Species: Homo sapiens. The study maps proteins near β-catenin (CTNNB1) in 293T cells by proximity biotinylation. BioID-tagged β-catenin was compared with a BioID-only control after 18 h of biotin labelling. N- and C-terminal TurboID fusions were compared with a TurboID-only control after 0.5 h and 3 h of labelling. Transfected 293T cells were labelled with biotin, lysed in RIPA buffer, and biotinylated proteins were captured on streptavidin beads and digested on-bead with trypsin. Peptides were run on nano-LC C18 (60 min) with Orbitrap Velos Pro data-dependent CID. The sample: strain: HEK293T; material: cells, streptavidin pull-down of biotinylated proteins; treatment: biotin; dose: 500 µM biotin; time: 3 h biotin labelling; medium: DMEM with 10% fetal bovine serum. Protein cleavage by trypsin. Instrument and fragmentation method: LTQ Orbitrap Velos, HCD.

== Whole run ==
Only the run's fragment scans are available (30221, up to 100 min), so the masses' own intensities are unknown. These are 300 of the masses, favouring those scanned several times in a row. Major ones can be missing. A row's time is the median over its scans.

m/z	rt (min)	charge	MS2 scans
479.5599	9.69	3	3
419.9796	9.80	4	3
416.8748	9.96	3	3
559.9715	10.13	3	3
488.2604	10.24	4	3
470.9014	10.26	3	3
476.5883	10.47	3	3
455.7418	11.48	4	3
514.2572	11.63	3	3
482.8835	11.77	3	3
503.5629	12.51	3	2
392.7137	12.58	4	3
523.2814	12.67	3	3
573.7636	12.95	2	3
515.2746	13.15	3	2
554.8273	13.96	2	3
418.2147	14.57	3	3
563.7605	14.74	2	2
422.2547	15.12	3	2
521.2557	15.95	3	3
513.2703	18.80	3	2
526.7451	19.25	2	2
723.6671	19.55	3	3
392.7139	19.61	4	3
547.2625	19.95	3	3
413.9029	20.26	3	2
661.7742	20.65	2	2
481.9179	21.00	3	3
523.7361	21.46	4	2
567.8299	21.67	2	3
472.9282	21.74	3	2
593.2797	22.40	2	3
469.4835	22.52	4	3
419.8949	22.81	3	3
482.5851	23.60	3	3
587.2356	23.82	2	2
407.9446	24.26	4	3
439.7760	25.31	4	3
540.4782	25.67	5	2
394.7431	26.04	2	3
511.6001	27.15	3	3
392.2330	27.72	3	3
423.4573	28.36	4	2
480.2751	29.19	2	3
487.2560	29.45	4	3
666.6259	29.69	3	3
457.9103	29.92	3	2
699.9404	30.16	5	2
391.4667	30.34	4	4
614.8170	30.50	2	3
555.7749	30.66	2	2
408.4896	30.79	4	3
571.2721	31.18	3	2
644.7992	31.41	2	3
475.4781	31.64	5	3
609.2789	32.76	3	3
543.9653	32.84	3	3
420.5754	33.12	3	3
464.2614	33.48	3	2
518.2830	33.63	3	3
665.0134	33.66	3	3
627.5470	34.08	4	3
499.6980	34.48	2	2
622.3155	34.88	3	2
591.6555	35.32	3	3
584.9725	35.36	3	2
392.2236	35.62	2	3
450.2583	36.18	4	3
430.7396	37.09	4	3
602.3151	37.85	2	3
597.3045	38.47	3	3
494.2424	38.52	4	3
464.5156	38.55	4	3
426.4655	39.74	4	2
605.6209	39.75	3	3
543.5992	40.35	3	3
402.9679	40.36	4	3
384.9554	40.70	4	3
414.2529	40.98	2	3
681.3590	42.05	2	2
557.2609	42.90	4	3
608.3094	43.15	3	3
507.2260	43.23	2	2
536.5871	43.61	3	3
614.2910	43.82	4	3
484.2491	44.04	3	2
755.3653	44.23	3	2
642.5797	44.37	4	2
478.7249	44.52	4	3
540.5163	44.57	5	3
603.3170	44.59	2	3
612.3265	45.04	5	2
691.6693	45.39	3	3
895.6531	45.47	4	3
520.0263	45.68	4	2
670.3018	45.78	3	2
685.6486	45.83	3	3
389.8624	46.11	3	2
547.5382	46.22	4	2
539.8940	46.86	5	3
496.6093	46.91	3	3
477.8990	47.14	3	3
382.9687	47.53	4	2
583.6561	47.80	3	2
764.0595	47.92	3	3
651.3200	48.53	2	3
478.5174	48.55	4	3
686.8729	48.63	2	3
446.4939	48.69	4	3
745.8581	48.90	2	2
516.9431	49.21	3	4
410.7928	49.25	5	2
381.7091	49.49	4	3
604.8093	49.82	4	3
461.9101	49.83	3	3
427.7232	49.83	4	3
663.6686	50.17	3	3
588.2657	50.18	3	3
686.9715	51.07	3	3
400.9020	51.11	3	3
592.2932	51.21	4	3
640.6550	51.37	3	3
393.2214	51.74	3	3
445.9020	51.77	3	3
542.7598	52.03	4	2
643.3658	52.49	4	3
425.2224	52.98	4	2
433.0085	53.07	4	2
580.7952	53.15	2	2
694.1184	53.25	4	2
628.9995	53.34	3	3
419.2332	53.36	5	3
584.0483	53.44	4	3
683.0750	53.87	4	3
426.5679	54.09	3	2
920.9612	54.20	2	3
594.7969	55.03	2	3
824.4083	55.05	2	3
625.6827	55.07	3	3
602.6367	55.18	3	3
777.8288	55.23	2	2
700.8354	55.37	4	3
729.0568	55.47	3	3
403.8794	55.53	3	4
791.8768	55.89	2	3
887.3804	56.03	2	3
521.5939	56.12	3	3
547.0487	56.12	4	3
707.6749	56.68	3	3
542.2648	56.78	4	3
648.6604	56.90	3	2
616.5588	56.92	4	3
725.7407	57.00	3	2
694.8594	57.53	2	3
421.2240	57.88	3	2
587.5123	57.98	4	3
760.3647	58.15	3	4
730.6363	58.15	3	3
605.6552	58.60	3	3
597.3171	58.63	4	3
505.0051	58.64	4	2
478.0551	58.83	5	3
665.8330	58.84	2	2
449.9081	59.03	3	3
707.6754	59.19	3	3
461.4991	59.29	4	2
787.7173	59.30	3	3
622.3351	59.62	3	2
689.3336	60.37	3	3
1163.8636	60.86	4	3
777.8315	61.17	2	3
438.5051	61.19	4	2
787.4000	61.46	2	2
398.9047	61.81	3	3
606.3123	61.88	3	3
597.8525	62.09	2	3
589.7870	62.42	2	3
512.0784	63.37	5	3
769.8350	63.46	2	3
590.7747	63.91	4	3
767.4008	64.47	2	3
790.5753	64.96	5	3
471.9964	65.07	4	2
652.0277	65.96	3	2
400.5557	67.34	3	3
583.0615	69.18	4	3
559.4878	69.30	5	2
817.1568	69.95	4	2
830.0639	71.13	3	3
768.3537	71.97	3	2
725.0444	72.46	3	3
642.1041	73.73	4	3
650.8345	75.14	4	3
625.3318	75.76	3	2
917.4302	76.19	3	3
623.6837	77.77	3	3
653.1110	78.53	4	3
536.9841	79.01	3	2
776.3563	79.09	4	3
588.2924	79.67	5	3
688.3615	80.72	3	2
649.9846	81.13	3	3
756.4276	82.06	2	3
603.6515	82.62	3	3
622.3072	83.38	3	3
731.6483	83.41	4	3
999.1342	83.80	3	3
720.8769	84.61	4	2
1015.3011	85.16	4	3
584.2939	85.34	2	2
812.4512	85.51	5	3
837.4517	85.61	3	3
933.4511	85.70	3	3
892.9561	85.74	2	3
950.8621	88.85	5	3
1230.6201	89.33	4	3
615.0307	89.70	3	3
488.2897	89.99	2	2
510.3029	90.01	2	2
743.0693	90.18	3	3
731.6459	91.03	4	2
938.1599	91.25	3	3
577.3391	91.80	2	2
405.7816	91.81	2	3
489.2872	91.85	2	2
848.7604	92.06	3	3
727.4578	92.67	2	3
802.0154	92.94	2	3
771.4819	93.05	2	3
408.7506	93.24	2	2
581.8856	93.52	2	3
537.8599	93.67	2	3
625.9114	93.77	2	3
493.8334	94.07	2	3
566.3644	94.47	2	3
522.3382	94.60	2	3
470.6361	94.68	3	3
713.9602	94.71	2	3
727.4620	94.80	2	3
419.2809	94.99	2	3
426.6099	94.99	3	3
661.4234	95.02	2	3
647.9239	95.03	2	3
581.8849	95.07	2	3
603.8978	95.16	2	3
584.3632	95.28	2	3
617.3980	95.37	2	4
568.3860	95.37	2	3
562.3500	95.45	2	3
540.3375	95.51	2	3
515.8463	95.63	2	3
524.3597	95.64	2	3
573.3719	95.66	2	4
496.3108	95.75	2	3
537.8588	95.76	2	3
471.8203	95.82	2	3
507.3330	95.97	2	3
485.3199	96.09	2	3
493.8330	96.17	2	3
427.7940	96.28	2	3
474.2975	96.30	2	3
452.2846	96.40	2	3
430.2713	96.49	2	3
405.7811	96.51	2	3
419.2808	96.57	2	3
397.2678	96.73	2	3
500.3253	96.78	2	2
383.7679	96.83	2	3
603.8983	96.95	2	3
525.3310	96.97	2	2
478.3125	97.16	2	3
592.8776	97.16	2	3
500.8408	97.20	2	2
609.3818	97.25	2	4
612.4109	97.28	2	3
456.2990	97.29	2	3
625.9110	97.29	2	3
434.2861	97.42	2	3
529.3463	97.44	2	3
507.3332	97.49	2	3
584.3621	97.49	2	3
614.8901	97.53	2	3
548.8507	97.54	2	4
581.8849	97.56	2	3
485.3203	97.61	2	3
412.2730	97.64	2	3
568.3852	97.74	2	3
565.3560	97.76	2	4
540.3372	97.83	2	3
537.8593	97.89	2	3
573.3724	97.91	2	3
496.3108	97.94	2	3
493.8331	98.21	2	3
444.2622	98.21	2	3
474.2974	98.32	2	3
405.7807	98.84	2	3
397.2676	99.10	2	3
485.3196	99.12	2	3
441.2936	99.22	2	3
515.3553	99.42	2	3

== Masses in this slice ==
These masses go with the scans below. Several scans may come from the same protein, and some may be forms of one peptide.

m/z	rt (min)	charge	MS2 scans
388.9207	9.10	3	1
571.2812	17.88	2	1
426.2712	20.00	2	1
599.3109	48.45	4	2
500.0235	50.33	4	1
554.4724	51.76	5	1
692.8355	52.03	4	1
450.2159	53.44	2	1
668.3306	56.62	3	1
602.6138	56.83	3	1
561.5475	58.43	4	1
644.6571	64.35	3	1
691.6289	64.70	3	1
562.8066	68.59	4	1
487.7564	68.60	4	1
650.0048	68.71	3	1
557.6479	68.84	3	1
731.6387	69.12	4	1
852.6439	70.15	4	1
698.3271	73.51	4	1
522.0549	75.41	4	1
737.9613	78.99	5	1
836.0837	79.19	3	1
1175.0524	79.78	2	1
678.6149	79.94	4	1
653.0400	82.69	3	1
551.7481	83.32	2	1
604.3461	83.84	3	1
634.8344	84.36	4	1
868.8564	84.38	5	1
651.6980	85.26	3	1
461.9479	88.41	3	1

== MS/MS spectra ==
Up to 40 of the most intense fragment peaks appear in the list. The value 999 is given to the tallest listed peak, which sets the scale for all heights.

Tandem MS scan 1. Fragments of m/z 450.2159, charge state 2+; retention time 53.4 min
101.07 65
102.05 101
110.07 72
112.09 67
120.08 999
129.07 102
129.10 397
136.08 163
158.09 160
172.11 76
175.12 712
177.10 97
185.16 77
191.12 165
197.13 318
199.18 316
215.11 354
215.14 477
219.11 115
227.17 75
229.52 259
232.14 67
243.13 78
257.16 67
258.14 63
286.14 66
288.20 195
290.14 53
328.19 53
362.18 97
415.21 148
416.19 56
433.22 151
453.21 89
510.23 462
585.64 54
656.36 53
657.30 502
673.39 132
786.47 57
Fragment matches: [(175.12, "y1+"), (290.14, "y2+"), (453.21, "y3+"), (510.23, "y4+"), (657.30, "y5+"), (243.13, "b2+"), (158.09, "y1-NH3+"), (102.05, "a1+"), (215.14, "a2+"), (112.09, "R-NH3 immonium"), (120.08, "F immonium"), (136.08, "Y immonium")]
Putative peptide: EIFGYDR (confidence 99%)
Source protein: Protein SPT2 homolog (SPTY2D1, Q68D10)

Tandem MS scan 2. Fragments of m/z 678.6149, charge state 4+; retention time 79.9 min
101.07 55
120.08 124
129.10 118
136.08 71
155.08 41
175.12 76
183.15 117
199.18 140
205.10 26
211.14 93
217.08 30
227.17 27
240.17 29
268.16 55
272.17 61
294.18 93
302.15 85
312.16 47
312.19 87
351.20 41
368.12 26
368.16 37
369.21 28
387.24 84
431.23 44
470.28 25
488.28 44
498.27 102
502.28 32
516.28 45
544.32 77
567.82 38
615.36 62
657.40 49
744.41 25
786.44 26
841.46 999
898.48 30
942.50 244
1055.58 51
Fragment matches: [(175.12, "y1+"), (431.23, "y3+"), (544.32, "y4+"), (657.40, "y5+"), (786.44, "y6+"), (227.17, "b2+"), (841.46, "y14-H2O++"), (199.18, "a2+"), (183.15, "int. IP-CO"), (211.14, "int. IP"), (217.08, "int. DT"), (294.18, "int. TIP-H2O"), (312.19, "int. TIP"), (101.07, "Q immonium")]
Putative peptide: LIDTIPDDKLKLLDC[Carbamidomethyl]GNELLQQR with an M+1 precursor (confidence 80%); or LIDTIPDDKLKLLDC[Carbamidomethyl]GN[Deamidated]ELLQQR (confidence 10%)
Source protein: RecQ-like DNA helicase BLM (BLM, P54132)

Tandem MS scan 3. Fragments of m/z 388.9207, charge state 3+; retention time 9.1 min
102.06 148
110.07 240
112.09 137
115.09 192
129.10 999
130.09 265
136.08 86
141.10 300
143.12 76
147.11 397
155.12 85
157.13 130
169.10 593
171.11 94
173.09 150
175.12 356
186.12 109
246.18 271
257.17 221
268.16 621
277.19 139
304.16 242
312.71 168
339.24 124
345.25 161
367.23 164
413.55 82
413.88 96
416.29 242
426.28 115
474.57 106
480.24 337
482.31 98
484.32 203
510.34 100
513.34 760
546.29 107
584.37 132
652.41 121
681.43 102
Fragment matches: [(147.11, "y1+"), (246.18, "y2+"), (345.25, "y3+"), (416.29, "y4+"), (513.34, "y5+"), (257.17, "y5++"), (584.37, "y6+"), (681.43, "y7+"), (186.12, "b2+"), (484.32, "b5+"), (652.41, "b7+"), (129.10, "y1-H2O+"), (130.09, "y1-NH3+"), (169.10, "b2-NH3+"), (268.16, "int. VAP"), (367.23, "int. PAVV")]
Putative peptide: GKKVAPAPAVVK (confidence 99%)
Source protein: Large ribosomal subunit protein eL8 (RPL7A, P62424)

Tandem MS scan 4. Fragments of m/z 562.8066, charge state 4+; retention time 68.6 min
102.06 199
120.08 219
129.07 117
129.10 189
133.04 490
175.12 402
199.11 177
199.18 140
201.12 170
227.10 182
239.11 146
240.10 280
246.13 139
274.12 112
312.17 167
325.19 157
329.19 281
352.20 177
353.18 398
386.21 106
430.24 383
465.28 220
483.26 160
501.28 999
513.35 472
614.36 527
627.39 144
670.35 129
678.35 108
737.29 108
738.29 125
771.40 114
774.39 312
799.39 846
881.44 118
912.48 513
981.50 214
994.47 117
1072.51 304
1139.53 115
Fragment matches: [(175.12, "y1+"), (513.35, "y4+"), (627.39, "y5+"), (353.18, "y9+++"), (239.11, "b2-H2O+"), (240.10, "b2-NH3+"), (352.20, "b3-H2O+"), (465.28, "b4-H2O+"), (325.19, "int. NPL"), (102.06, "E immonium")]
Putative peptide: QQLIPELVRNGDEENPLKR (confidence 60%); or something else (confidence 40%)
Source protein: RNA-binding protein 5 (RBM5, P52756), if the peptide is right
Likely co-fragmented peptide: DLERGVEIC[Carbamidomethyl]IATPGR, charge 3, m/z 562.63; its peaks: y3+ 329.19, y4+ 430.24, y5+ 501.28, y6+ 614.36, y7+ 774.39, b7+ 799.39, b8+ 912.48, b9+ 1072.51

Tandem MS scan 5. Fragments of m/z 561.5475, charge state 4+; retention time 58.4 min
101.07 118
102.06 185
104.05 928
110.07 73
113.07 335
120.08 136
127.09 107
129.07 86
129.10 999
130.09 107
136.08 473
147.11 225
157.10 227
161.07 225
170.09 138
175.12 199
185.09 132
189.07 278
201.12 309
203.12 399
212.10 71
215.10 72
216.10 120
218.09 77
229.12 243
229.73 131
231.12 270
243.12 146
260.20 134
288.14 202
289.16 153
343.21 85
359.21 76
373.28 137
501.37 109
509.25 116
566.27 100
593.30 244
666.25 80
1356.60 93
Fragment matches: [(147.11, "y1+"), (260.20, "y2+"), (373.28, "y3+"), (501.37, "y4+"), (157.10, "b2+"), (288.14, "b3+"), (130.09, "y1-NH3+"), (129.10, "a2+"), (101.07, "Q immonium"), (102.06, "E immonium"), (104.05, "M immonium")]
Putative peptide: VGMVETNSQDRPVDDVKIIK (confidence 90%)
Source protein: Peptidyl-prolyl cis-trans isomerase-like 1 (PPIL1, Q9Y3C6)

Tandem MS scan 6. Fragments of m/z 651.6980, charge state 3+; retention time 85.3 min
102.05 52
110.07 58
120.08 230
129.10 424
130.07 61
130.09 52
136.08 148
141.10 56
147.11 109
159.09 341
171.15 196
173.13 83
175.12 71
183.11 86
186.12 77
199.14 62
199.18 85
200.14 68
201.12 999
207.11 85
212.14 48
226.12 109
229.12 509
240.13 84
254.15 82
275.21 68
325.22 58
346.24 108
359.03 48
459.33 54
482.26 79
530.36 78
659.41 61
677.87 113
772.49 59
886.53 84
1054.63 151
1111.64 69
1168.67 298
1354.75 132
Fragment matches: [(147.11, "y1+"), (275.21, "y2+"), (346.24, "y3+"), (459.33, "y4+"), (530.36, "y5+"), (659.41, "y6+"), (772.49, "y7+"), (886.53, "y8+"), (1054.63, "y10+"), (1111.64, "y11+"), (1168.67, "y12+"), (1354.75, "y13+"), (677.87, "y13++"), (229.12, "b2+"), (129.10, "y1-H2O+"), (130.09, "y1-NH3+"), (482.26, "b5-H2O+"), (201.12, "a2+"), (200.14, "int. AK"), (226.12, "int. GPA"), (102.05, "E immonium"), (159.09, "W immonium")]
Putative peptide: DLLGTVWGGPANLEAIAKK (confidence 99%)
Source protein: Ethylmalonyl-CoA decarboxylase (ECHDC1, Q9NTX5)

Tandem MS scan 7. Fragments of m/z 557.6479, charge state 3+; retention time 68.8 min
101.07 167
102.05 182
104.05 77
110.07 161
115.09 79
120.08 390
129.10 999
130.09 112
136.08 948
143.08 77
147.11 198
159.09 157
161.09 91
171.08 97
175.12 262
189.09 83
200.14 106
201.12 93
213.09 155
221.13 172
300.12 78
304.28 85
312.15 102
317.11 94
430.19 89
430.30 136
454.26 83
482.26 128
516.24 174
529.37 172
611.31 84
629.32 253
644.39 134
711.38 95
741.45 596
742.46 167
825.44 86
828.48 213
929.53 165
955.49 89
Fragment matches: [(147.11, "y1+"), (430.30, "y4+"), (529.37, "y5+"), (644.39, "y6+"), (741.45, "y7+"), (828.48, "y8+"), (929.53, "y9+"), (200.14, "b2+"), (516.24, "b5+"), (629.32, "b6+"), (129.10, "y1-H2O+"), (130.09, "y1-NH3+"), (611.31, "b6-H2O+"), (825.44, "b8-H2O+"), (300.12, "int. SPD"), (312.15, "int. PDV"), (317.11, "int. NSD"), (430.19, "int. NSDL"), (482.26, "int. PDVGL")]
Putative peptide: AKNSDLLTSPDVGLLK (confidence 99%)
Source protein: Transcription factor Jun (JUN, P05412)

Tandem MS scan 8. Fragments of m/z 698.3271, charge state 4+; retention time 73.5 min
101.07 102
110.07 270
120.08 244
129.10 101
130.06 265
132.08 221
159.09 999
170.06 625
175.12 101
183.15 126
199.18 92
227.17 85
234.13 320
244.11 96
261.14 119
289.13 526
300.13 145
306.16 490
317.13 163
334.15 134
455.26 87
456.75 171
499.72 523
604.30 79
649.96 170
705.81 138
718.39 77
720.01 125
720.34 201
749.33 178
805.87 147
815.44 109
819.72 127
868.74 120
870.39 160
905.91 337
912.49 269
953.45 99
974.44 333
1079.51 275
Fragment matches: [(175.12, "y1+"), (499.72, "y7++"), (705.81, "y11++"), (749.33, "y12++"), (805.87, "y13++"), (870.39, "y14++"), (905.91, "y15++"), (974.44, "y16++"), (649.96, "y16+++"), (1079.51, "y18++"), (720.01, "y18+++"), (819.72, "y21+++"), (868.74, "y22+++"), (334.15, "b2+"), (306.16, "a2+"), (300.13, "int. NGQ"), (101.07, "Q immonium"), (110.07, "H immonium"), (120.08, "F immonium"), (159.09, "W immonium"), (720.34, "y18+++ M+1")]
Putative peptide: WFNGQPIHAELSPVTDFREAC[Carbamidomethyl]C[Carbamidomethyl]R (confidence 99%)
Source protein: Splicing factor U2AF 35 kDa subunit (U2AF1, Q01081)

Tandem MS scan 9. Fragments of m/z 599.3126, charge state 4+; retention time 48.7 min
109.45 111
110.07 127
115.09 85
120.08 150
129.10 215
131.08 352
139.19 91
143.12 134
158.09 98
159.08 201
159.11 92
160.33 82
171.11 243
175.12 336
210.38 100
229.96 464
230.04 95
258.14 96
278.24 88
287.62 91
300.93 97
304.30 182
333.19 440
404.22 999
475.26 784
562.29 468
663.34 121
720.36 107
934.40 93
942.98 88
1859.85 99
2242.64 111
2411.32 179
Fragment matches: [(175.12, "y1+"), (333.19, "y3+"), (404.22, "y4+"), (475.26, "y5+"), (562.29, "y6+"), (663.34, "y7+"), (720.36, "y8+"), (171.11, "b2+"), (158.09, "y1-NH3+"), (143.12, "a2+"), (131.08, "int. GT-CO"), (159.08, "int. GT"), (258.14, "int. GLS"), (110.07, "H immonium"), (120.08, "F immonium")]
Putative peptide: LGLSVFTHHRVESGGPGTSAASAR (confidence 90%)
Source protein: Multiple myeloma tumor-associated protein 2 (MMTAG2, Q9BU76)

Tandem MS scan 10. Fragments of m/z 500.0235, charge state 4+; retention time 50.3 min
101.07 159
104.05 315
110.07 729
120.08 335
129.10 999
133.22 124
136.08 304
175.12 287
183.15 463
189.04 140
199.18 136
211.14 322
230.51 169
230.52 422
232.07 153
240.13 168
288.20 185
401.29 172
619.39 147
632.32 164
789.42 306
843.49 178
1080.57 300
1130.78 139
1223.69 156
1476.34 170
Fragment matches: [(175.12, "y1+"), (288.20, "y2+"), (401.29, "y3+"), (789.42, "y6+"), (101.07, "Q immonium"), (110.07, "H immonium"), (136.08, "Y immonium")]
Putative peptide: HKQQGQPLYKDSWLLR (confidence 90%)
Source protein: Actin-related protein 8 (ACTR8, Q9H981)

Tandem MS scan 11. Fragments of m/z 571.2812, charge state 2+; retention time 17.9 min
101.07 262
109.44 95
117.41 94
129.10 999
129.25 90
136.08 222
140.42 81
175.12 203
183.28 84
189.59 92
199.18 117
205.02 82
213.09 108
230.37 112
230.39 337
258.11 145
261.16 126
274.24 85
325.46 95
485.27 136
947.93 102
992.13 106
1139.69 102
Fragment matches: nothing assigned
Putative peptide: no confident match

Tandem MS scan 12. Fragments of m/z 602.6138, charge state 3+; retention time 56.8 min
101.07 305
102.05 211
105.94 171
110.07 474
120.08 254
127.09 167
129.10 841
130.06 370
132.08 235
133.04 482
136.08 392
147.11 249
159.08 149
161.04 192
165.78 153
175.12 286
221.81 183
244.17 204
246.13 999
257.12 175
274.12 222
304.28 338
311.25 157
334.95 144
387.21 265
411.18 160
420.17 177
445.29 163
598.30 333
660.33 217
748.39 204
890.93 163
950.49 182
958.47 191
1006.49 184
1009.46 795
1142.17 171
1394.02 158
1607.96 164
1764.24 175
Fragment matches: [(147.11, "y1+"), (244.17, "y2+"), (598.30, "y5+"), (1009.46, "y9+"), (274.12, "b2+"), (387.21, "b3+"), (129.10, "y1-H2O+"), (133.04, "a1+"), (246.13, "a2+"), (411.18, "int. LC[Carbamidomethyl]H"), (110.07, "H immonium")]
Putative peptide: C[Carbamidomethyl]LLLC[Carbamidomethyl]HPGPC[Carbamidomethyl]PPC[Carbamidomethyl]PK (confidence 99%)
Source protein: NF-X1-type zinc finger protein NFXL1 (NFXL1, Q6ZNB6)

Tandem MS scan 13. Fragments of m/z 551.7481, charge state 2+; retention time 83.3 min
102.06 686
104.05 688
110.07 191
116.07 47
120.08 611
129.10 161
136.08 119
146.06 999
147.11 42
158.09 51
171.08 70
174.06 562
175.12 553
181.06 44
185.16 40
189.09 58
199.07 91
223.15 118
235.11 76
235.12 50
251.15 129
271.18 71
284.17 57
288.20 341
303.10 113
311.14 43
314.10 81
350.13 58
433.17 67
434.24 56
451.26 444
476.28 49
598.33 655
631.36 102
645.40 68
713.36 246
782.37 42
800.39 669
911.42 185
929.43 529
Fragment matches: [(175.12, "y1+"), (288.20, "y2+"), (451.26, "y3+"), (598.33, "y4+"), (713.36, "y5+"), (800.39, "y6+"), (929.43, "y7+"), (174.06, "b1+"), (303.10, "b2+"), (158.09, "y1-NH3+"), (271.18, "y2-NH3+"), (434.24, "y3-NH3+"), (782.37, "y6-H2O+"), (911.42, "y7-H2O+"), (146.06, "a1+"), (311.14, "int. FY"), (350.13, "int. SDF"), (102.06, "E immonium"), (104.05, "M immonium"), (120.08, "F immonium"), (136.08, "Y immonium")]
Putative peptide: [Acetyl]-MESDFYLR (confidence 99%)
Source protein: Protein mago nashi homolog (MAGOH, P61326)

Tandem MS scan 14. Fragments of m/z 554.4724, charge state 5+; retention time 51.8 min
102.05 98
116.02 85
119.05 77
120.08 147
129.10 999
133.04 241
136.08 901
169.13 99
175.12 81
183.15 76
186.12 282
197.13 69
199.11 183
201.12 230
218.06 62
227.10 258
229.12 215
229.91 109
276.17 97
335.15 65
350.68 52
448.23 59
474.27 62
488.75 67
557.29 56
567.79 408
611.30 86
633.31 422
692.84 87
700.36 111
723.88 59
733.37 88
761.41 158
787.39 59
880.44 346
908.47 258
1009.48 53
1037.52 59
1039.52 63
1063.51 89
Fragment matches: [(175.12, "y1+"), (335.15, "y2+"), (448.23, "y3+"), (633.31, "y5+"), (761.41, "y6+"), (908.47, "y7+"), (1037.52, "y8+"), (567.79, "y9++"), (611.30, "y10++"), (186.12, "b2+"), (692.84, "b13++"), (169.13, "int. PV-CO"), (197.13, "int. PV"), (199.11, "int. PE-CO"), (201.12, "int. LS"), (227.10, "int. PE"), (229.12, "int. VE"), (276.17, "int. FK"), (102.05, "E immonium"), (120.08, "F immonium"), (133.04, "C(cam) immonium"), (136.08, "Y immonium")]
Putative peptide: GKPVEKC[Carbamidomethyl]PLSGAC[Carbamidomethyl]YSPEFKGQIC[Carbamidomethyl]R (confidence 90%)
Source protein: Coatomer subunit alpha (COPA, P53621)
Likely co-fragmented peptide: GC[Carbamidomethyl]GVVKFESPEVAER, charge 3, m/z 555.28; its peaks: b2+ 218.06, y4+ 474.27, y6+ 700.36, y7+ 787.39, y9+ 1063.51

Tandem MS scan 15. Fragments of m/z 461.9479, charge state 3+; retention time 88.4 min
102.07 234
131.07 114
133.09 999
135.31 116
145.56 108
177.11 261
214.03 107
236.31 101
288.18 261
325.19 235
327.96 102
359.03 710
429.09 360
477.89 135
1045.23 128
Fragment matches: [(288.18, "y6++"), (325.19, "b4+")]
Putative peptide: GPAVLATKAAAGTKK (confidence 60%); or something else (confidence 40%)
Source protein: Unconventional myosin-VI (MYO6, Q9UM54), if the peptide is right

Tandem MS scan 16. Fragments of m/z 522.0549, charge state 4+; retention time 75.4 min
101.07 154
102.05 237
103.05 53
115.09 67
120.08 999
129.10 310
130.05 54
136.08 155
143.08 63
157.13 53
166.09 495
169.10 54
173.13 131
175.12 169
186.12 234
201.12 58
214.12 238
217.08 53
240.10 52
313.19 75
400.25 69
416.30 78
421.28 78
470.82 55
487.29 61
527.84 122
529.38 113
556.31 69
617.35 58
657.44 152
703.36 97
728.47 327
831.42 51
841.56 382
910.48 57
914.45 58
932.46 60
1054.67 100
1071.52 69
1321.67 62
Fragment matches: [(175.12, "y1+"), (416.30, "y3+"), (529.38, "y4+"), (657.44, "y5+"), (728.47, "y6+"), (841.56, "y7+"), (421.28, "y7++"), (470.82, "y8++"), (1054.67, "y9+"), (527.84, "y9++"), (400.25, "b4+"), (487.29, "b5+"), (703.36, "b7+"), (831.42, "b8+"), (932.46, "b9+"), (556.31, "b6-H2O+"), (914.45, "b9-H2O+"), (313.19, "int. VNV"), (101.07, "Q immonium"), (102.05, "E immonium")]
Putative peptide: KTGLSSEQTVNVLAQILKR (confidence 99%)
Source protein: General transcription factor IIF subunit 1 (GTF2F1, P35269)

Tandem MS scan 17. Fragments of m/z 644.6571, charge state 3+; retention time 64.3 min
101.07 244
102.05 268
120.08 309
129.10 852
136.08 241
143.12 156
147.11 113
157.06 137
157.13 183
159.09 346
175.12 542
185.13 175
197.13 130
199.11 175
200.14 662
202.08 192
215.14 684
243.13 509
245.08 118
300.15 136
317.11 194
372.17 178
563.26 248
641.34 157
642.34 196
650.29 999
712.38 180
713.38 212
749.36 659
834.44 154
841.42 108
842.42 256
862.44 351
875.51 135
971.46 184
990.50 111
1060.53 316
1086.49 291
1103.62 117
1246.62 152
Fragment matches: [(175.12, "y1+"), (563.26, "y5+"), (650.29, "y6+"), (749.36, "y7+"), (862.44, "y8+"), (990.50, "y9+"), (1246.62, "y11+"), (243.13, "b2+"), (372.17, "b3+"), (215.14, "a2+"), (101.07, "Q immonium"), (102.05, "E immonium"), (159.09, "W immonium")]
Putative peptide: IEEWKQQQLVSGMAER (confidence 99%)
Source protein: Formin-binding protein 4 (FNBP4, Q8N3X1)

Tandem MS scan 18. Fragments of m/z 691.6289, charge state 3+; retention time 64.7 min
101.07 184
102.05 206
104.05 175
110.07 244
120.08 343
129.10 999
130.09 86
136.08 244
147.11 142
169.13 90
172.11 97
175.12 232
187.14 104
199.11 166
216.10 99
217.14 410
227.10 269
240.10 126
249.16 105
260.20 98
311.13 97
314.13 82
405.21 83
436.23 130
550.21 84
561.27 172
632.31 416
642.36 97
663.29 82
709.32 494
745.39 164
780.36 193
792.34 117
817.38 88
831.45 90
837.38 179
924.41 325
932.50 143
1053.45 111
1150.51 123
Fragment matches: [(175.12, "y1+"), (436.23, "y3+"), (709.32, "y6+"), (780.36, "y7+"), (837.38, "y8+"), (924.41, "y9+"), (1053.45, "y10+"), (1150.51, "y11+"), (405.21, "b3+"), (663.29, "b5+"), (792.34, "b6+"), (249.16, "a2+"), (216.10, "int. SGA"), (314.13, "int. PES"), (550.21, "int. YQEE"), (101.07, "Q immonium"), (102.05, "E immonium"), (104.05, "M immonium"), (120.08, "F immonium"), (136.08, "Y immonium")]
Putative peptide: IYQEEEMPESGAGSEFNR (confidence 90%)
Source protein: General transcription factor IIF subunit 1 (GTF2F1, P35269)
Likely co-fragmented peptide: KVWLDPNETNEIANANSR, charge 3, m/z 691.01; its peaks: y5+ 561.27, y6+ 632.31, b5+ 642.36, y7+ 745.39

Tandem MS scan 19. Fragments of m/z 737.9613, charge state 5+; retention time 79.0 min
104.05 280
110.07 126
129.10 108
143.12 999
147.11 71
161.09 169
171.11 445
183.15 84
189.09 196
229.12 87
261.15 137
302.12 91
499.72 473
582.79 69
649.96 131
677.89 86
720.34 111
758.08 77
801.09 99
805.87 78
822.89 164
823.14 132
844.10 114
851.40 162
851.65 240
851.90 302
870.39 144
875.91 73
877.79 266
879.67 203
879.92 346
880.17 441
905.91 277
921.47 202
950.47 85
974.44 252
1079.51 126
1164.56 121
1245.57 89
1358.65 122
Compared with scan 8, this peptide measures about 895.49 Da heavier. Shared peaks include scan 8's y7++, y13++, y14++, y15++, y16++, y16+++ and y18++.
Fragment matches: [(499.72, "y7++"), (805.87, "y13++"), (870.39, "y14++"), (905.91, "y15++"), (974.44, "y16++"), (649.96, "y16+++"), (1079.51, "y18++"), (171.11, "b2+"), (143.12, "a2+"), (110.07, "H immonium")]
Putative peptide: AVIDLNNRWFNGQPIHAELSPVTDFREAC[Carbamidomethyl]C[Carbamidomethyl]R (confidence 60%); or something else (confidence 40%)
Source protein: Splicing factor U2AF 35 kDa subunit (U2AF1, Q01081), if the peptide is right

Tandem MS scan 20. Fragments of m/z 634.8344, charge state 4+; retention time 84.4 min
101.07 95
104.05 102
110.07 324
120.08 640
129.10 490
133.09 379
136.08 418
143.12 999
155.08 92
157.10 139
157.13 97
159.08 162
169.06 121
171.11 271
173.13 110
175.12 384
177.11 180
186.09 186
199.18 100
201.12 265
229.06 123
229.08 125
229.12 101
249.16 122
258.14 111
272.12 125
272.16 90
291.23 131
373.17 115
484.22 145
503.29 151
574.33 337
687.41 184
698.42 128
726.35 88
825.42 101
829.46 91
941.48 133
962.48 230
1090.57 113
Fragment matches: [(175.12, "y1+"), (484.22, "y4+"), (726.35, "y6+"), (825.42, "y7+"), (962.48, "y8+"), (1090.57, "y9+"), (171.11, "b2+"), (272.16, "b3+"), (143.12, "a2+"), (129.10, "int. GV-CO"), (157.10, "int. GV"), (159.08, "int. TG"), (201.12, "int. DL-CO"), (229.12, "int. DL"), (258.14, "int. TGV"), (272.12, "int. GVD"), (373.17, "int. TGVD"), (110.07, "H immonium"), (120.08, "F immonium")]
Putative peptide: GITGVDLFGTTDAVVKHVLEGHDR (confidence 90%)
Source protein: Coatomer subunit alpha (COPA, P53621)

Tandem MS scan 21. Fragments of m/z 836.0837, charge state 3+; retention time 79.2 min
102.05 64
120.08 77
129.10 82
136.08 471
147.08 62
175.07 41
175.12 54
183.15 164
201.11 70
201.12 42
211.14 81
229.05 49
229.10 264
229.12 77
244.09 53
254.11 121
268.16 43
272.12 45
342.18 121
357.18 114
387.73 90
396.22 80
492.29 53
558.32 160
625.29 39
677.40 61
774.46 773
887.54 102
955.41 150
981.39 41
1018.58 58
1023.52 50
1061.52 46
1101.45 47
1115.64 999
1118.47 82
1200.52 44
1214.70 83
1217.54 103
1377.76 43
Fragment matches: [(175.12, "y1+"), (492.29, "y4+"), (677.40, "y6+"), (774.46, "y7+"), (387.73, "y7++"), (887.54, "y8+"), (1018.58, "y9+"), (1115.64, "y10+"), (558.32, "y10++"), (1214.70, "y11+"), (1377.76, "y12+"), (1061.52, "y19++"), (175.07, "b2+"), (272.12, "b3+"), (254.11, "b3-H2O+"), (147.08, "a2+"), (183.15, "int. PL-CO"), (201.11, "int. PM-CO"), (211.14, "int. PL"), (229.10, "int. PM"), (268.16, "int. PLG"), (342.18, "int. PML"), (396.22, "int. PLGQ"), (625.29, "int. PLGQND"), (102.05, "E immonium"), (120.08, "F immonium"), (136.08, "Y immonium")]
Putative peptide: SSPLGQNDNSEYVPMLPGKFLGR (confidence 99%)
Source protein: Insulin receptor substrate 4 (IRS4, O14654)

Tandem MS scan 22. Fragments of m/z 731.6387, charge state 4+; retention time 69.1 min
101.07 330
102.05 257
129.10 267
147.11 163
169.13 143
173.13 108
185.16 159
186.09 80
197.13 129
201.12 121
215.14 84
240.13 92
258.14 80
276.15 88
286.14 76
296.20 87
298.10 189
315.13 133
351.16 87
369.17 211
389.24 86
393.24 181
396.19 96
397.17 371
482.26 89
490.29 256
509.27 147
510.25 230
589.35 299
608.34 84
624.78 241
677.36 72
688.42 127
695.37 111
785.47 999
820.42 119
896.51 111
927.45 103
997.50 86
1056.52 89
Fragment matches: [(147.11, "y1+"), (276.15, "y2+"), (389.24, "y3+"), (490.29, "y4+"), (589.35, "y5+"), (688.42, "y6+"), (785.47, "y7+"), (393.24, "y7++"), (186.09, "b2+"), (315.13, "b3+"), (129.10, "y1-H2O+"), (258.14, "y2-H2O+"), (896.51, "y8-NH3+"), (298.10, "b3-NH3+"), (396.19, "b4-H2O+"), (397.17, "b4-NH3+"), (509.27, "b5-H2O+"), (510.25, "b5-NH3+"), (608.34, "b6-H2O+"), (695.37, "b7-H2O+"), (997.50, "b18-NH3++"), (101.07, "a1+"), (169.13, "int. PV-CO"), (173.13, "int. SI-CO"), (197.13, "int. PV"), (201.12, "int. SI"), (215.14, "int. TL"), (286.14, "int. GEV"), (296.20, "int. PVV"), (102.05, "E immonium")]
Putative peptide: QGEVIVSIEEKPKEVSEEQPVVTLEK (confidence 90%)
Source protein: Nuclear autoantigenic sperm protein (NASP, P49321)

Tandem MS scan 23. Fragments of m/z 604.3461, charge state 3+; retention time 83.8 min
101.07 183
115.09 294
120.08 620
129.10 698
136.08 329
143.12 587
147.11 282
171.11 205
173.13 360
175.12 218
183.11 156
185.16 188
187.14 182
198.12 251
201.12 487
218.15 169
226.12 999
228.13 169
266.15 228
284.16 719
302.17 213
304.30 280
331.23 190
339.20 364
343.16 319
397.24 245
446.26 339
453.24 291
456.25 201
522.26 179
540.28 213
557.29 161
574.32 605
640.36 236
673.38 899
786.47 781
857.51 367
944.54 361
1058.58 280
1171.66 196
Fragment matches: [(147.11, "y1+"), (218.15, "y2+"), (331.23, "y3+"), (446.26, "y4+"), (574.32, "y5+"), (673.38, "y6+"), (786.47, "y7+"), (857.51, "y8+"), (944.54, "y9+"), (1058.58, "y10+"), (1171.66, "y11+"), (201.12, "b2+"), (302.17, "b3+"), (640.36, "b6+"), (129.10, "y1-H2O+"), (557.29, "y5-NH3+"), (183.11, "b2-H2O+"), (284.16, "b3-H2O+"), (397.24, "b4-H2O+"), (173.13, "a2+"), (198.12, "int. PQ-CO"), (226.12, "int. PQ"), (228.13, "int. LN"), (339.20, "int. LPQ"), (343.16, "int. VQD"), (453.24, "int. PQLN"), (456.25, "int. LVQD"), (540.28, "int. PQLNS"), (101.07, "Q immonium")]
Putative peptide: ISTLPQLNSALVQDLAK (confidence 99%)
Source protein: G2/mitotic-specific cyclin-B1 (CCNB1, P14635)

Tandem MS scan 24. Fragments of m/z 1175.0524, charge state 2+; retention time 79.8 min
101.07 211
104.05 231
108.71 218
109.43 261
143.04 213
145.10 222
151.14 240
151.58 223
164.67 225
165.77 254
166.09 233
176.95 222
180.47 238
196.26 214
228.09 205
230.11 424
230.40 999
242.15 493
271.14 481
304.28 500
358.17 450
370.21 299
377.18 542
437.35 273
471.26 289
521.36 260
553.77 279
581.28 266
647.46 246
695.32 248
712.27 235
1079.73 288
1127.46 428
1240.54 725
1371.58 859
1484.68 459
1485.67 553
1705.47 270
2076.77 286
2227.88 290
Fragment matches: [(166.09, "y1+"), (581.28, "b5+"), (695.32, "b6+"), (1127.46, "b10+"), (1240.54, "b11+"), (1371.58, "b12+"), (1484.68, "b13+"), (377.18, "y3-H2O+"), (358.17, "int. TQQ"), (370.21, "int. QQL"), (101.07, "Q immonium"), (104.05, "M immonium"), (1485.67, "b13+ M+1")]
Putative peptide: VMNHVNSGC[Carbamidomethyl]QLMLTQQLQTF (confidence 90%)
Source protein: Transcription factor Jun (JUN, P05412)

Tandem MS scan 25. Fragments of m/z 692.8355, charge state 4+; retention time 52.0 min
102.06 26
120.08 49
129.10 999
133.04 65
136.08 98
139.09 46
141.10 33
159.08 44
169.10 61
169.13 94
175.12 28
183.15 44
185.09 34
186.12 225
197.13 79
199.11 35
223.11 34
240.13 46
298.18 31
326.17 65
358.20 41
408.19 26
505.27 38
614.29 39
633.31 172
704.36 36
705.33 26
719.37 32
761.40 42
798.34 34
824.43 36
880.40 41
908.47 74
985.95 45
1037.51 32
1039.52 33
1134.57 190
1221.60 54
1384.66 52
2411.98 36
Same neutral mass as scan 14, at another charge and at about the same time. The peaks in common include scan 14's b2+, y1+, y5+, y6+, y7+ and y8+.
Fragment matches: [(175.12, "y1+"), (633.31, "y5+"), (761.40, "y6+"), (908.47, "y7+"), (1037.51, "y8+"), (1134.57, "y9+"), (1221.60, "y10+"), (880.40, "y15++"), (186.12, "b2+"), (505.27, "b9++"), (1384.66, "b13+"), (169.10, "b2-NH3+"), (298.18, "int. PLS"), (326.17, "int. PVE"), (614.29, "int. PVEKC[Carbamidomethyl]"), (102.06, "E immonium"), (120.08, "F immonium"), (133.04, "C(cam) immonium"), (136.08, "Y immonium")]
Putative peptide: GKPVEKC[Carbamidomethyl]PLSGAC[Carbamidomethyl]YSPEFKGQIC[Carbamidomethyl]R (confidence 90%)
Source protein: Coatomer subunit alpha (COPA, P53621)

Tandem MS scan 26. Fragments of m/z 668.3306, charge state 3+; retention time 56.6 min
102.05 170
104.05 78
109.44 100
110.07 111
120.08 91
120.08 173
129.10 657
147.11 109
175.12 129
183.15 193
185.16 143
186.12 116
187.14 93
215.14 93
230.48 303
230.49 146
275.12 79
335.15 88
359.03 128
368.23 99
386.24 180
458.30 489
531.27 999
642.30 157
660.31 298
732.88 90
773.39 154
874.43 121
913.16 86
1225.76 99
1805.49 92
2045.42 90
Fragment matches: [(175.12, "y1+"), (335.15, "y2+"), (531.27, "y4+"), (660.31, "y5+"), (773.39, "y6+"), (874.43, "y7+"), (186.12, "b2+"), (386.24, "b4+"), (642.30, "y5-H2O+"), (368.23, "b4-H2O+"), (102.05, "E immonium")]
Putative peptide: GKTVPIDDSSETLEPVC[Carbamidomethyl]R (confidence 90%)
Source protein: Ubiquitin carboxyl-terminal hydrolase 16 (USP16, Q9Y5T5)

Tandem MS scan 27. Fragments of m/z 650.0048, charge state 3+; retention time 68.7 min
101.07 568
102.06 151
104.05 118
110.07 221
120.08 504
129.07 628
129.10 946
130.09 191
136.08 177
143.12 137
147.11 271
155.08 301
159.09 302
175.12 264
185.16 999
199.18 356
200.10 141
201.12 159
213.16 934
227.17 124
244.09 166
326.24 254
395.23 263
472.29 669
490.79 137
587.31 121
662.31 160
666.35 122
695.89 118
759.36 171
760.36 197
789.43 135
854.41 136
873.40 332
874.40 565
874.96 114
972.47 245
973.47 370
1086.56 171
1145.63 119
Fragment matches: [(147.11, "y1+"), (395.23, "y3+"), (695.89, "y12++"), (874.96, "y15++"), (129.07, "b2+"), (200.10, "b3+"), (129.10, "y1-H2O+"), (130.09, "y1-NH3+"), (101.07, "a2+"), (244.09, "int. AGD"), (102.06, "E immonium"), (120.08, "F immonium"), (159.09, "W immonium")]
Putative peptide: GAAGDWGERANQVLKFTK (confidence 90%)
Source protein: Nucleolar and coiled-body phosphoprotein 1 (NOLC1, Q14978)

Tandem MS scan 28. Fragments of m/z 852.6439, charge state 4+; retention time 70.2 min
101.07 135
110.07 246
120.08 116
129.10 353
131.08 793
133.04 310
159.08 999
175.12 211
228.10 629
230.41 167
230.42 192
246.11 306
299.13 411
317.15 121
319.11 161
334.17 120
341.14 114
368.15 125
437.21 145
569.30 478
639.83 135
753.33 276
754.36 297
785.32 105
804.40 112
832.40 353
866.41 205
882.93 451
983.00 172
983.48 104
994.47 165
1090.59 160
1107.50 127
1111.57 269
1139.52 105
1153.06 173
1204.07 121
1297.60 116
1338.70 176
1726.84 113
Fragment matches: [(175.12, "y1+"), (639.83, "y11++"), (754.36, "y14++"), (832.40, "y16++"), (882.93, "y17++"), (983.00, "y19++"), (1153.06, "y22++"), (159.08, "b2+"), (246.11, "b3+"), (317.15, "b4+"), (228.10, "b3-H2O+"), (299.13, "b4-H2O+"), (131.08, "a2+"), (319.11, "int. SAC[Carbamidomethyl]"), (341.14, "int. PQD"), (437.21, "int. TPTH"), (101.07, "Q immonium"), (110.07, "H immonium"), (120.08, "F immonium"), (133.04, "C(cam) immonium")]
Putative peptide: SASAC[Carbamidomethyl]STPTHTPQDSLTGVGGDVQEAFAQSSRR with an M+2 precursor (confidence 85%); or something else (confidence 15%)
Source protein: Dystrobrevin alpha (DTNA, Q9Y4J8)

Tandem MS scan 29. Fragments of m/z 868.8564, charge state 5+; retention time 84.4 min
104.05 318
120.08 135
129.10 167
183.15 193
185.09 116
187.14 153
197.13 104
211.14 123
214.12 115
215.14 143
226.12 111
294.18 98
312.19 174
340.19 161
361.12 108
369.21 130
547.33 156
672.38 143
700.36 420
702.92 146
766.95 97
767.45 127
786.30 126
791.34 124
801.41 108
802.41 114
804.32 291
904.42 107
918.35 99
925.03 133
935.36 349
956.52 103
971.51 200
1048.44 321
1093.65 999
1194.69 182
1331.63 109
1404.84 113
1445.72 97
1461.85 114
Fragment matches: [(672.38, "y5+"), (1093.65, "y9+"), (547.33, "y9++"), (1194.69, "y10+"), (1404.84, "y12+"), (702.92, "y12++"), (1461.85, "y13+"), (766.95, "y14++"), (804.32, "b8+"), (935.36, "b9+"), (1048.44, "b10+"), (786.30, "b8-H2O+"), (129.10, "a2+"), (183.15, "int. LP-CO"), (187.14, "int. LT-CO"), (197.13, "int. PV"), (211.14, "int. LP"), (215.14, "int. LT"), (226.12, "int. AGP"), (294.18, "int. PPV"), (312.19, "int. PLT"), (340.19, "int. PLE"), (361.12, "int. C[Carbamidomethyl]EA"), (369.21, "int. GPLT"), (791.34, "int. PLEC[Carbamidomethyl]QY"), (104.05, "M immonium"), (120.08, "F immonium"), (767.45, "y14++ M+1")]
Putative peptide: VGEC[Carbamidomethyl]EASAMLPLEC[Carbamidomethyl]QYLNKNALTTLAGPLTPPVKHFQLK with an M+1 precursor (confidence 45%); or VGEC[Carbamidomethyl]EASAMLPLEC[Carbamidomethyl]QYLNKN[Deamidated]ALTTLAGPLTPPVKHFQLK (confidence 5%); or VGEC[Carbamidomethyl]EASAMLPLEC[Carbamidomethyl]QYLN[Deamidated]KNALTTLAGPLTPPVKHFQLK (confidence 5%); or something else (confidence 45%)
Source protein: Negative elongation factor A (NELFA, Q9H3P2), if the peptide is right

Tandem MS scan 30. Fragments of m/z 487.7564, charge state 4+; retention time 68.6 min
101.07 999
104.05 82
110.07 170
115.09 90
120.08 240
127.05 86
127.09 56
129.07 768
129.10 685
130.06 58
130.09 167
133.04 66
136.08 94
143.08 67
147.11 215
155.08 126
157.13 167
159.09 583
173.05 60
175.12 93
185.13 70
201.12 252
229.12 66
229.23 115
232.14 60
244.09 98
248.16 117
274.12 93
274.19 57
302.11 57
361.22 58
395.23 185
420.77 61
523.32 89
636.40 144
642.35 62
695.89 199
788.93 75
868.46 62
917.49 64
The same neutral mass as scan 27, in a different charge state and at about the same time. Shared peaks include that scan's b2+, y1+, y3+ and y12++.
Fragment matches: [(147.11, "y1+"), (248.16, "y2+"), (395.23, "y3+"), (523.32, "y4+"), (636.40, "y5+"), (695.89, "y12++"), (788.93, "y13++"), (129.07, "b2+"), (129.10, "y1-H2O+"), (130.09, "y1-NH3+"), (101.07, "a2+"), (115.09, "int. AA-CO"), (143.08, "int. AA"), (173.05, "int. GD"), (244.09, "int. AGD"), (274.12, "int. DW-CO"), (302.11, "int. DW"), (120.08, "F immonium"), (159.09, "W immonium")]
Putative peptide: GAAGDWGERANQVLKFTK (confidence 90%)
Source protein: Nucleolar and coiled-body phosphoprotein 1 (NOLC1, Q14978)

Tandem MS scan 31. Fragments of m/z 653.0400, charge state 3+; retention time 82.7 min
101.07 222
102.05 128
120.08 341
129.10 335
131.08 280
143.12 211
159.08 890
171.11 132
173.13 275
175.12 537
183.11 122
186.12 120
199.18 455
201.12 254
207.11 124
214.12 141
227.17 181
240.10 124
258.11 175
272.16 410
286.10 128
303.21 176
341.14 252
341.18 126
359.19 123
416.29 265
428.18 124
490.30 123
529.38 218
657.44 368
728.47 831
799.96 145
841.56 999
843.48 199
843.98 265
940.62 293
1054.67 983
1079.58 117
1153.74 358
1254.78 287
Against scan 16, the neutral mass is about 128.09 Da lighter. The peaks in common include that scan's y1+, y3+, y4+, y5+, y6+, y7+ and y9+. Moved by the same mass: that scan's b4+ to 272.16 (b3+ here), b5+ to 359.19 (b4+ here).
Fragment matches: [(175.12, "y1+"), (303.21, "y2+"), (416.29, "y3+"), (529.38, "y4+"), (657.44, "y5+"), (728.47, "y6+"), (841.56, "y7+"), (940.62, "y8+"), (1054.67, "y9+"), (1153.74, "y10+"), (1254.78, "y11+"), (799.96, "y14++"), (843.48, "y15++"), (159.08, "b2+"), (272.16, "b3+"), (359.19, "b4+"), (341.18, "b4-H2O+"), (131.08, "a2+"), (143.12, "int. GL-CO"), (171.11, "int. GL"), (173.13, "int. LS-CO"), (183.11, "int. LS-H2O"), (186.12, "int. VN-CO"), (199.18, "int. IL-CO"), (201.12, "int. LS"), (214.12, "int. VN"), (227.17, "int. IL"), (240.10, "int. EQ-H2O"), (258.11, "int. EQ"), (101.07, "Q immonium"), (102.05, "E immonium"), (843.98, "y15++ M+1")]
Putative peptide: TGLSSEQTVNVLAQILKR (confidence 99%)
Source protein: General transcription factor IIF subunit 1 (GTF2F1, P35269)

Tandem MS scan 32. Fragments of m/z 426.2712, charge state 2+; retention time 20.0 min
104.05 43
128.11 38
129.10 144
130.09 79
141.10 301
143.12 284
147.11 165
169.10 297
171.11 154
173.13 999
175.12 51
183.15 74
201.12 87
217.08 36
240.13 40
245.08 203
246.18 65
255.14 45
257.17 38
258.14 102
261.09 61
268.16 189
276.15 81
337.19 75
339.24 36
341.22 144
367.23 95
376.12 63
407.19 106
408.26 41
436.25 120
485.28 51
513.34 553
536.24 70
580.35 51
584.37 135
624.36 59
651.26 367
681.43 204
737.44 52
Compared with scan 3, the neutral mass is about 313.21 Da lighter. Shared peaks include that scan's y1+, y2+, y5+, y5++, y6+ and y7+. Moved by the same mass: scan 3's b5+ to 171.11 (b2+ here).
Fragment matches: [(147.11, "y1+"), (246.18, "y2+"), (513.34, "y5+"), (257.17, "y5++"), (584.37, "y6+"), (681.43, "y7+"), (341.22, "y7++"), (171.11, "b2+"), (268.16, "b3+"), (436.25, "b5+"), (129.10, "y1-H2O+"), (130.09, "y1-NH3+"), (143.12, "a2+"), (408.26, "a5+"), (240.13, "int. APA"), (337.19, "int. APAP"), (367.23, "int. PAVV")]
Putative peptide: VAPAPAVVK (confidence 99%)
Source protein: Large ribosomal subunit protein eL8 (RPL7A, P62424)

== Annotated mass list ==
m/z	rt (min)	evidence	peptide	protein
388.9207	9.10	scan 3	GKKVAPAPAVVK	RPL7A
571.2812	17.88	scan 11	unlabelled	-
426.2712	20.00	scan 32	VAPAPAVVK	RPL7A
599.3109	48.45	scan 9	LGLSVFTHHRVESGGPGTSAASAR	MMTAG2
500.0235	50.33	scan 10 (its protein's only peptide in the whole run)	HKQQGQPLYKDSWLLR	ACTR8 (rests on one peptide)
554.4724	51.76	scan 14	GKPVEKC[Carbamidomethyl]PLSGAC[Carbamidomethyl]YSPEFKGQIC[Carbamidomethyl]R	COPA
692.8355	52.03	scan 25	GKPVEKC[Carbamidomethyl]PLSGAC[Carbamidomethyl]YSPEFKGQIC[Carbamidomethyl]R	COPA
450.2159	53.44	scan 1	EIFGYDR	SPTY2D1
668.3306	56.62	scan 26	GKTVPIDDSSETLEPVC[Carbamidomethyl]R	USP16
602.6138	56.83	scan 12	C[Carbamidomethyl]LLLC[Carbamidomethyl]HPGPC[Carbamidomethyl]PPC[Carbamidomethyl]PK	NFXL1
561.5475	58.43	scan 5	VGMVETNSQDRPVDDVKIIK	PPIL1
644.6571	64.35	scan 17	IEEWKQQQLVSGMAER	FNBP4
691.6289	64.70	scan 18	IYQEEEMPESGAGSEFNR	GTF2F1
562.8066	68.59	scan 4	QQLIPELVRNGDEENPLKR (uncertain)	RBM5, if the peptide is right
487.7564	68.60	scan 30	GAAGDWGERANQVLKFTK	NOLC1
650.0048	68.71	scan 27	GAAGDWGERANQVLKFTK	NOLC1
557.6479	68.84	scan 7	AKNSDLLTSPDVGLLK	JUN
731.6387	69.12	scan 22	QGEVIVSIEEKPKEVSEEQPVVTLEK	NASP
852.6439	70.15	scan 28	SASAC[Carbamidomethyl]STPTHTPQDSLTGVGGDVQEAFAQSSRR with an M+2 precursor	DTNA
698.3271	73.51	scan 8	WFNGQPIHAELSPVTDFREAC[Carbamidomethyl]C[Carbamidomethyl]R	U2AF1
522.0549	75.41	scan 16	KTGLSSEQTVNVLAQILKR	GTF2F1
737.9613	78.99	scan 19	AVIDLNNRWFNGQPIHAELSPVTDFREAC[Carbamidomethyl]C[Carbamidomethyl]R (uncertain)	U2AF1, if the peptide is right
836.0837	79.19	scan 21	SSPLGQNDNSEYVPMLPGKFLGR	IRS4
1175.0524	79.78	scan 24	VMNHVNSGC[Carbamidomethyl]QLMLTQQLQTF	JUN
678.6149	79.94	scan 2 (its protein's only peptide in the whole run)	LIDTIPDDKLKLLDC[Carbamidomethyl]GNELLQQR with an M+1 precursor (uncertain)	BLM (rests on one peptide)
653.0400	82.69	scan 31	TGLSSEQTVNVLAQILKR	GTF2F1
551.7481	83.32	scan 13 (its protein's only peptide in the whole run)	[Acetyl]-MESDFYLR	MAGOH (rests on one peptide)
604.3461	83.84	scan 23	ISTLPQLNSALVQDLAK	CCNB1
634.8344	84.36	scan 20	GITGVDLFGTTDAVVKHVLEGHDR	COPA
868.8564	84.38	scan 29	VGEC[Carbamidomethyl]EASAMLPLEC[Carbamidomethyl]QYLNKNALTTLAGPLTPPVKHFQLK with an M+1 precursor (only a guess)	NELFA, if the peptide is right
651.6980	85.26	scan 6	DLLGTVWGGPANLEAIAKK	ECHDC1
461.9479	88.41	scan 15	GPAVLATKAAAGTKK (uncertain)	MYO6, if the peptide is right

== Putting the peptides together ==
- Scans 3 and 32: 2 peptides of Large ribosomal subunit protein eL8 (RPL7A, P62424). These scans cover residues 9-20 of its 266 residues.
- Scans 7 and 24: 2 peptides of Transcription factor Jun (JUN, P05412). These scans cover residues 55-70 and 312-331 of its 331 residues.
- Scans 14, 20 and 25: 2 peptides of Coatomer subunit alpha (COPA, P53621). These scans cover residues 183-206 and 1179-1202 of its 1224 residues.
- Scans 16, 18 and 31: 3 peptides of General transcription factor IIF subunit 1 (GTF2F1, P35269). These scans cover residues 56-73 and 481-499 of its 517 residues.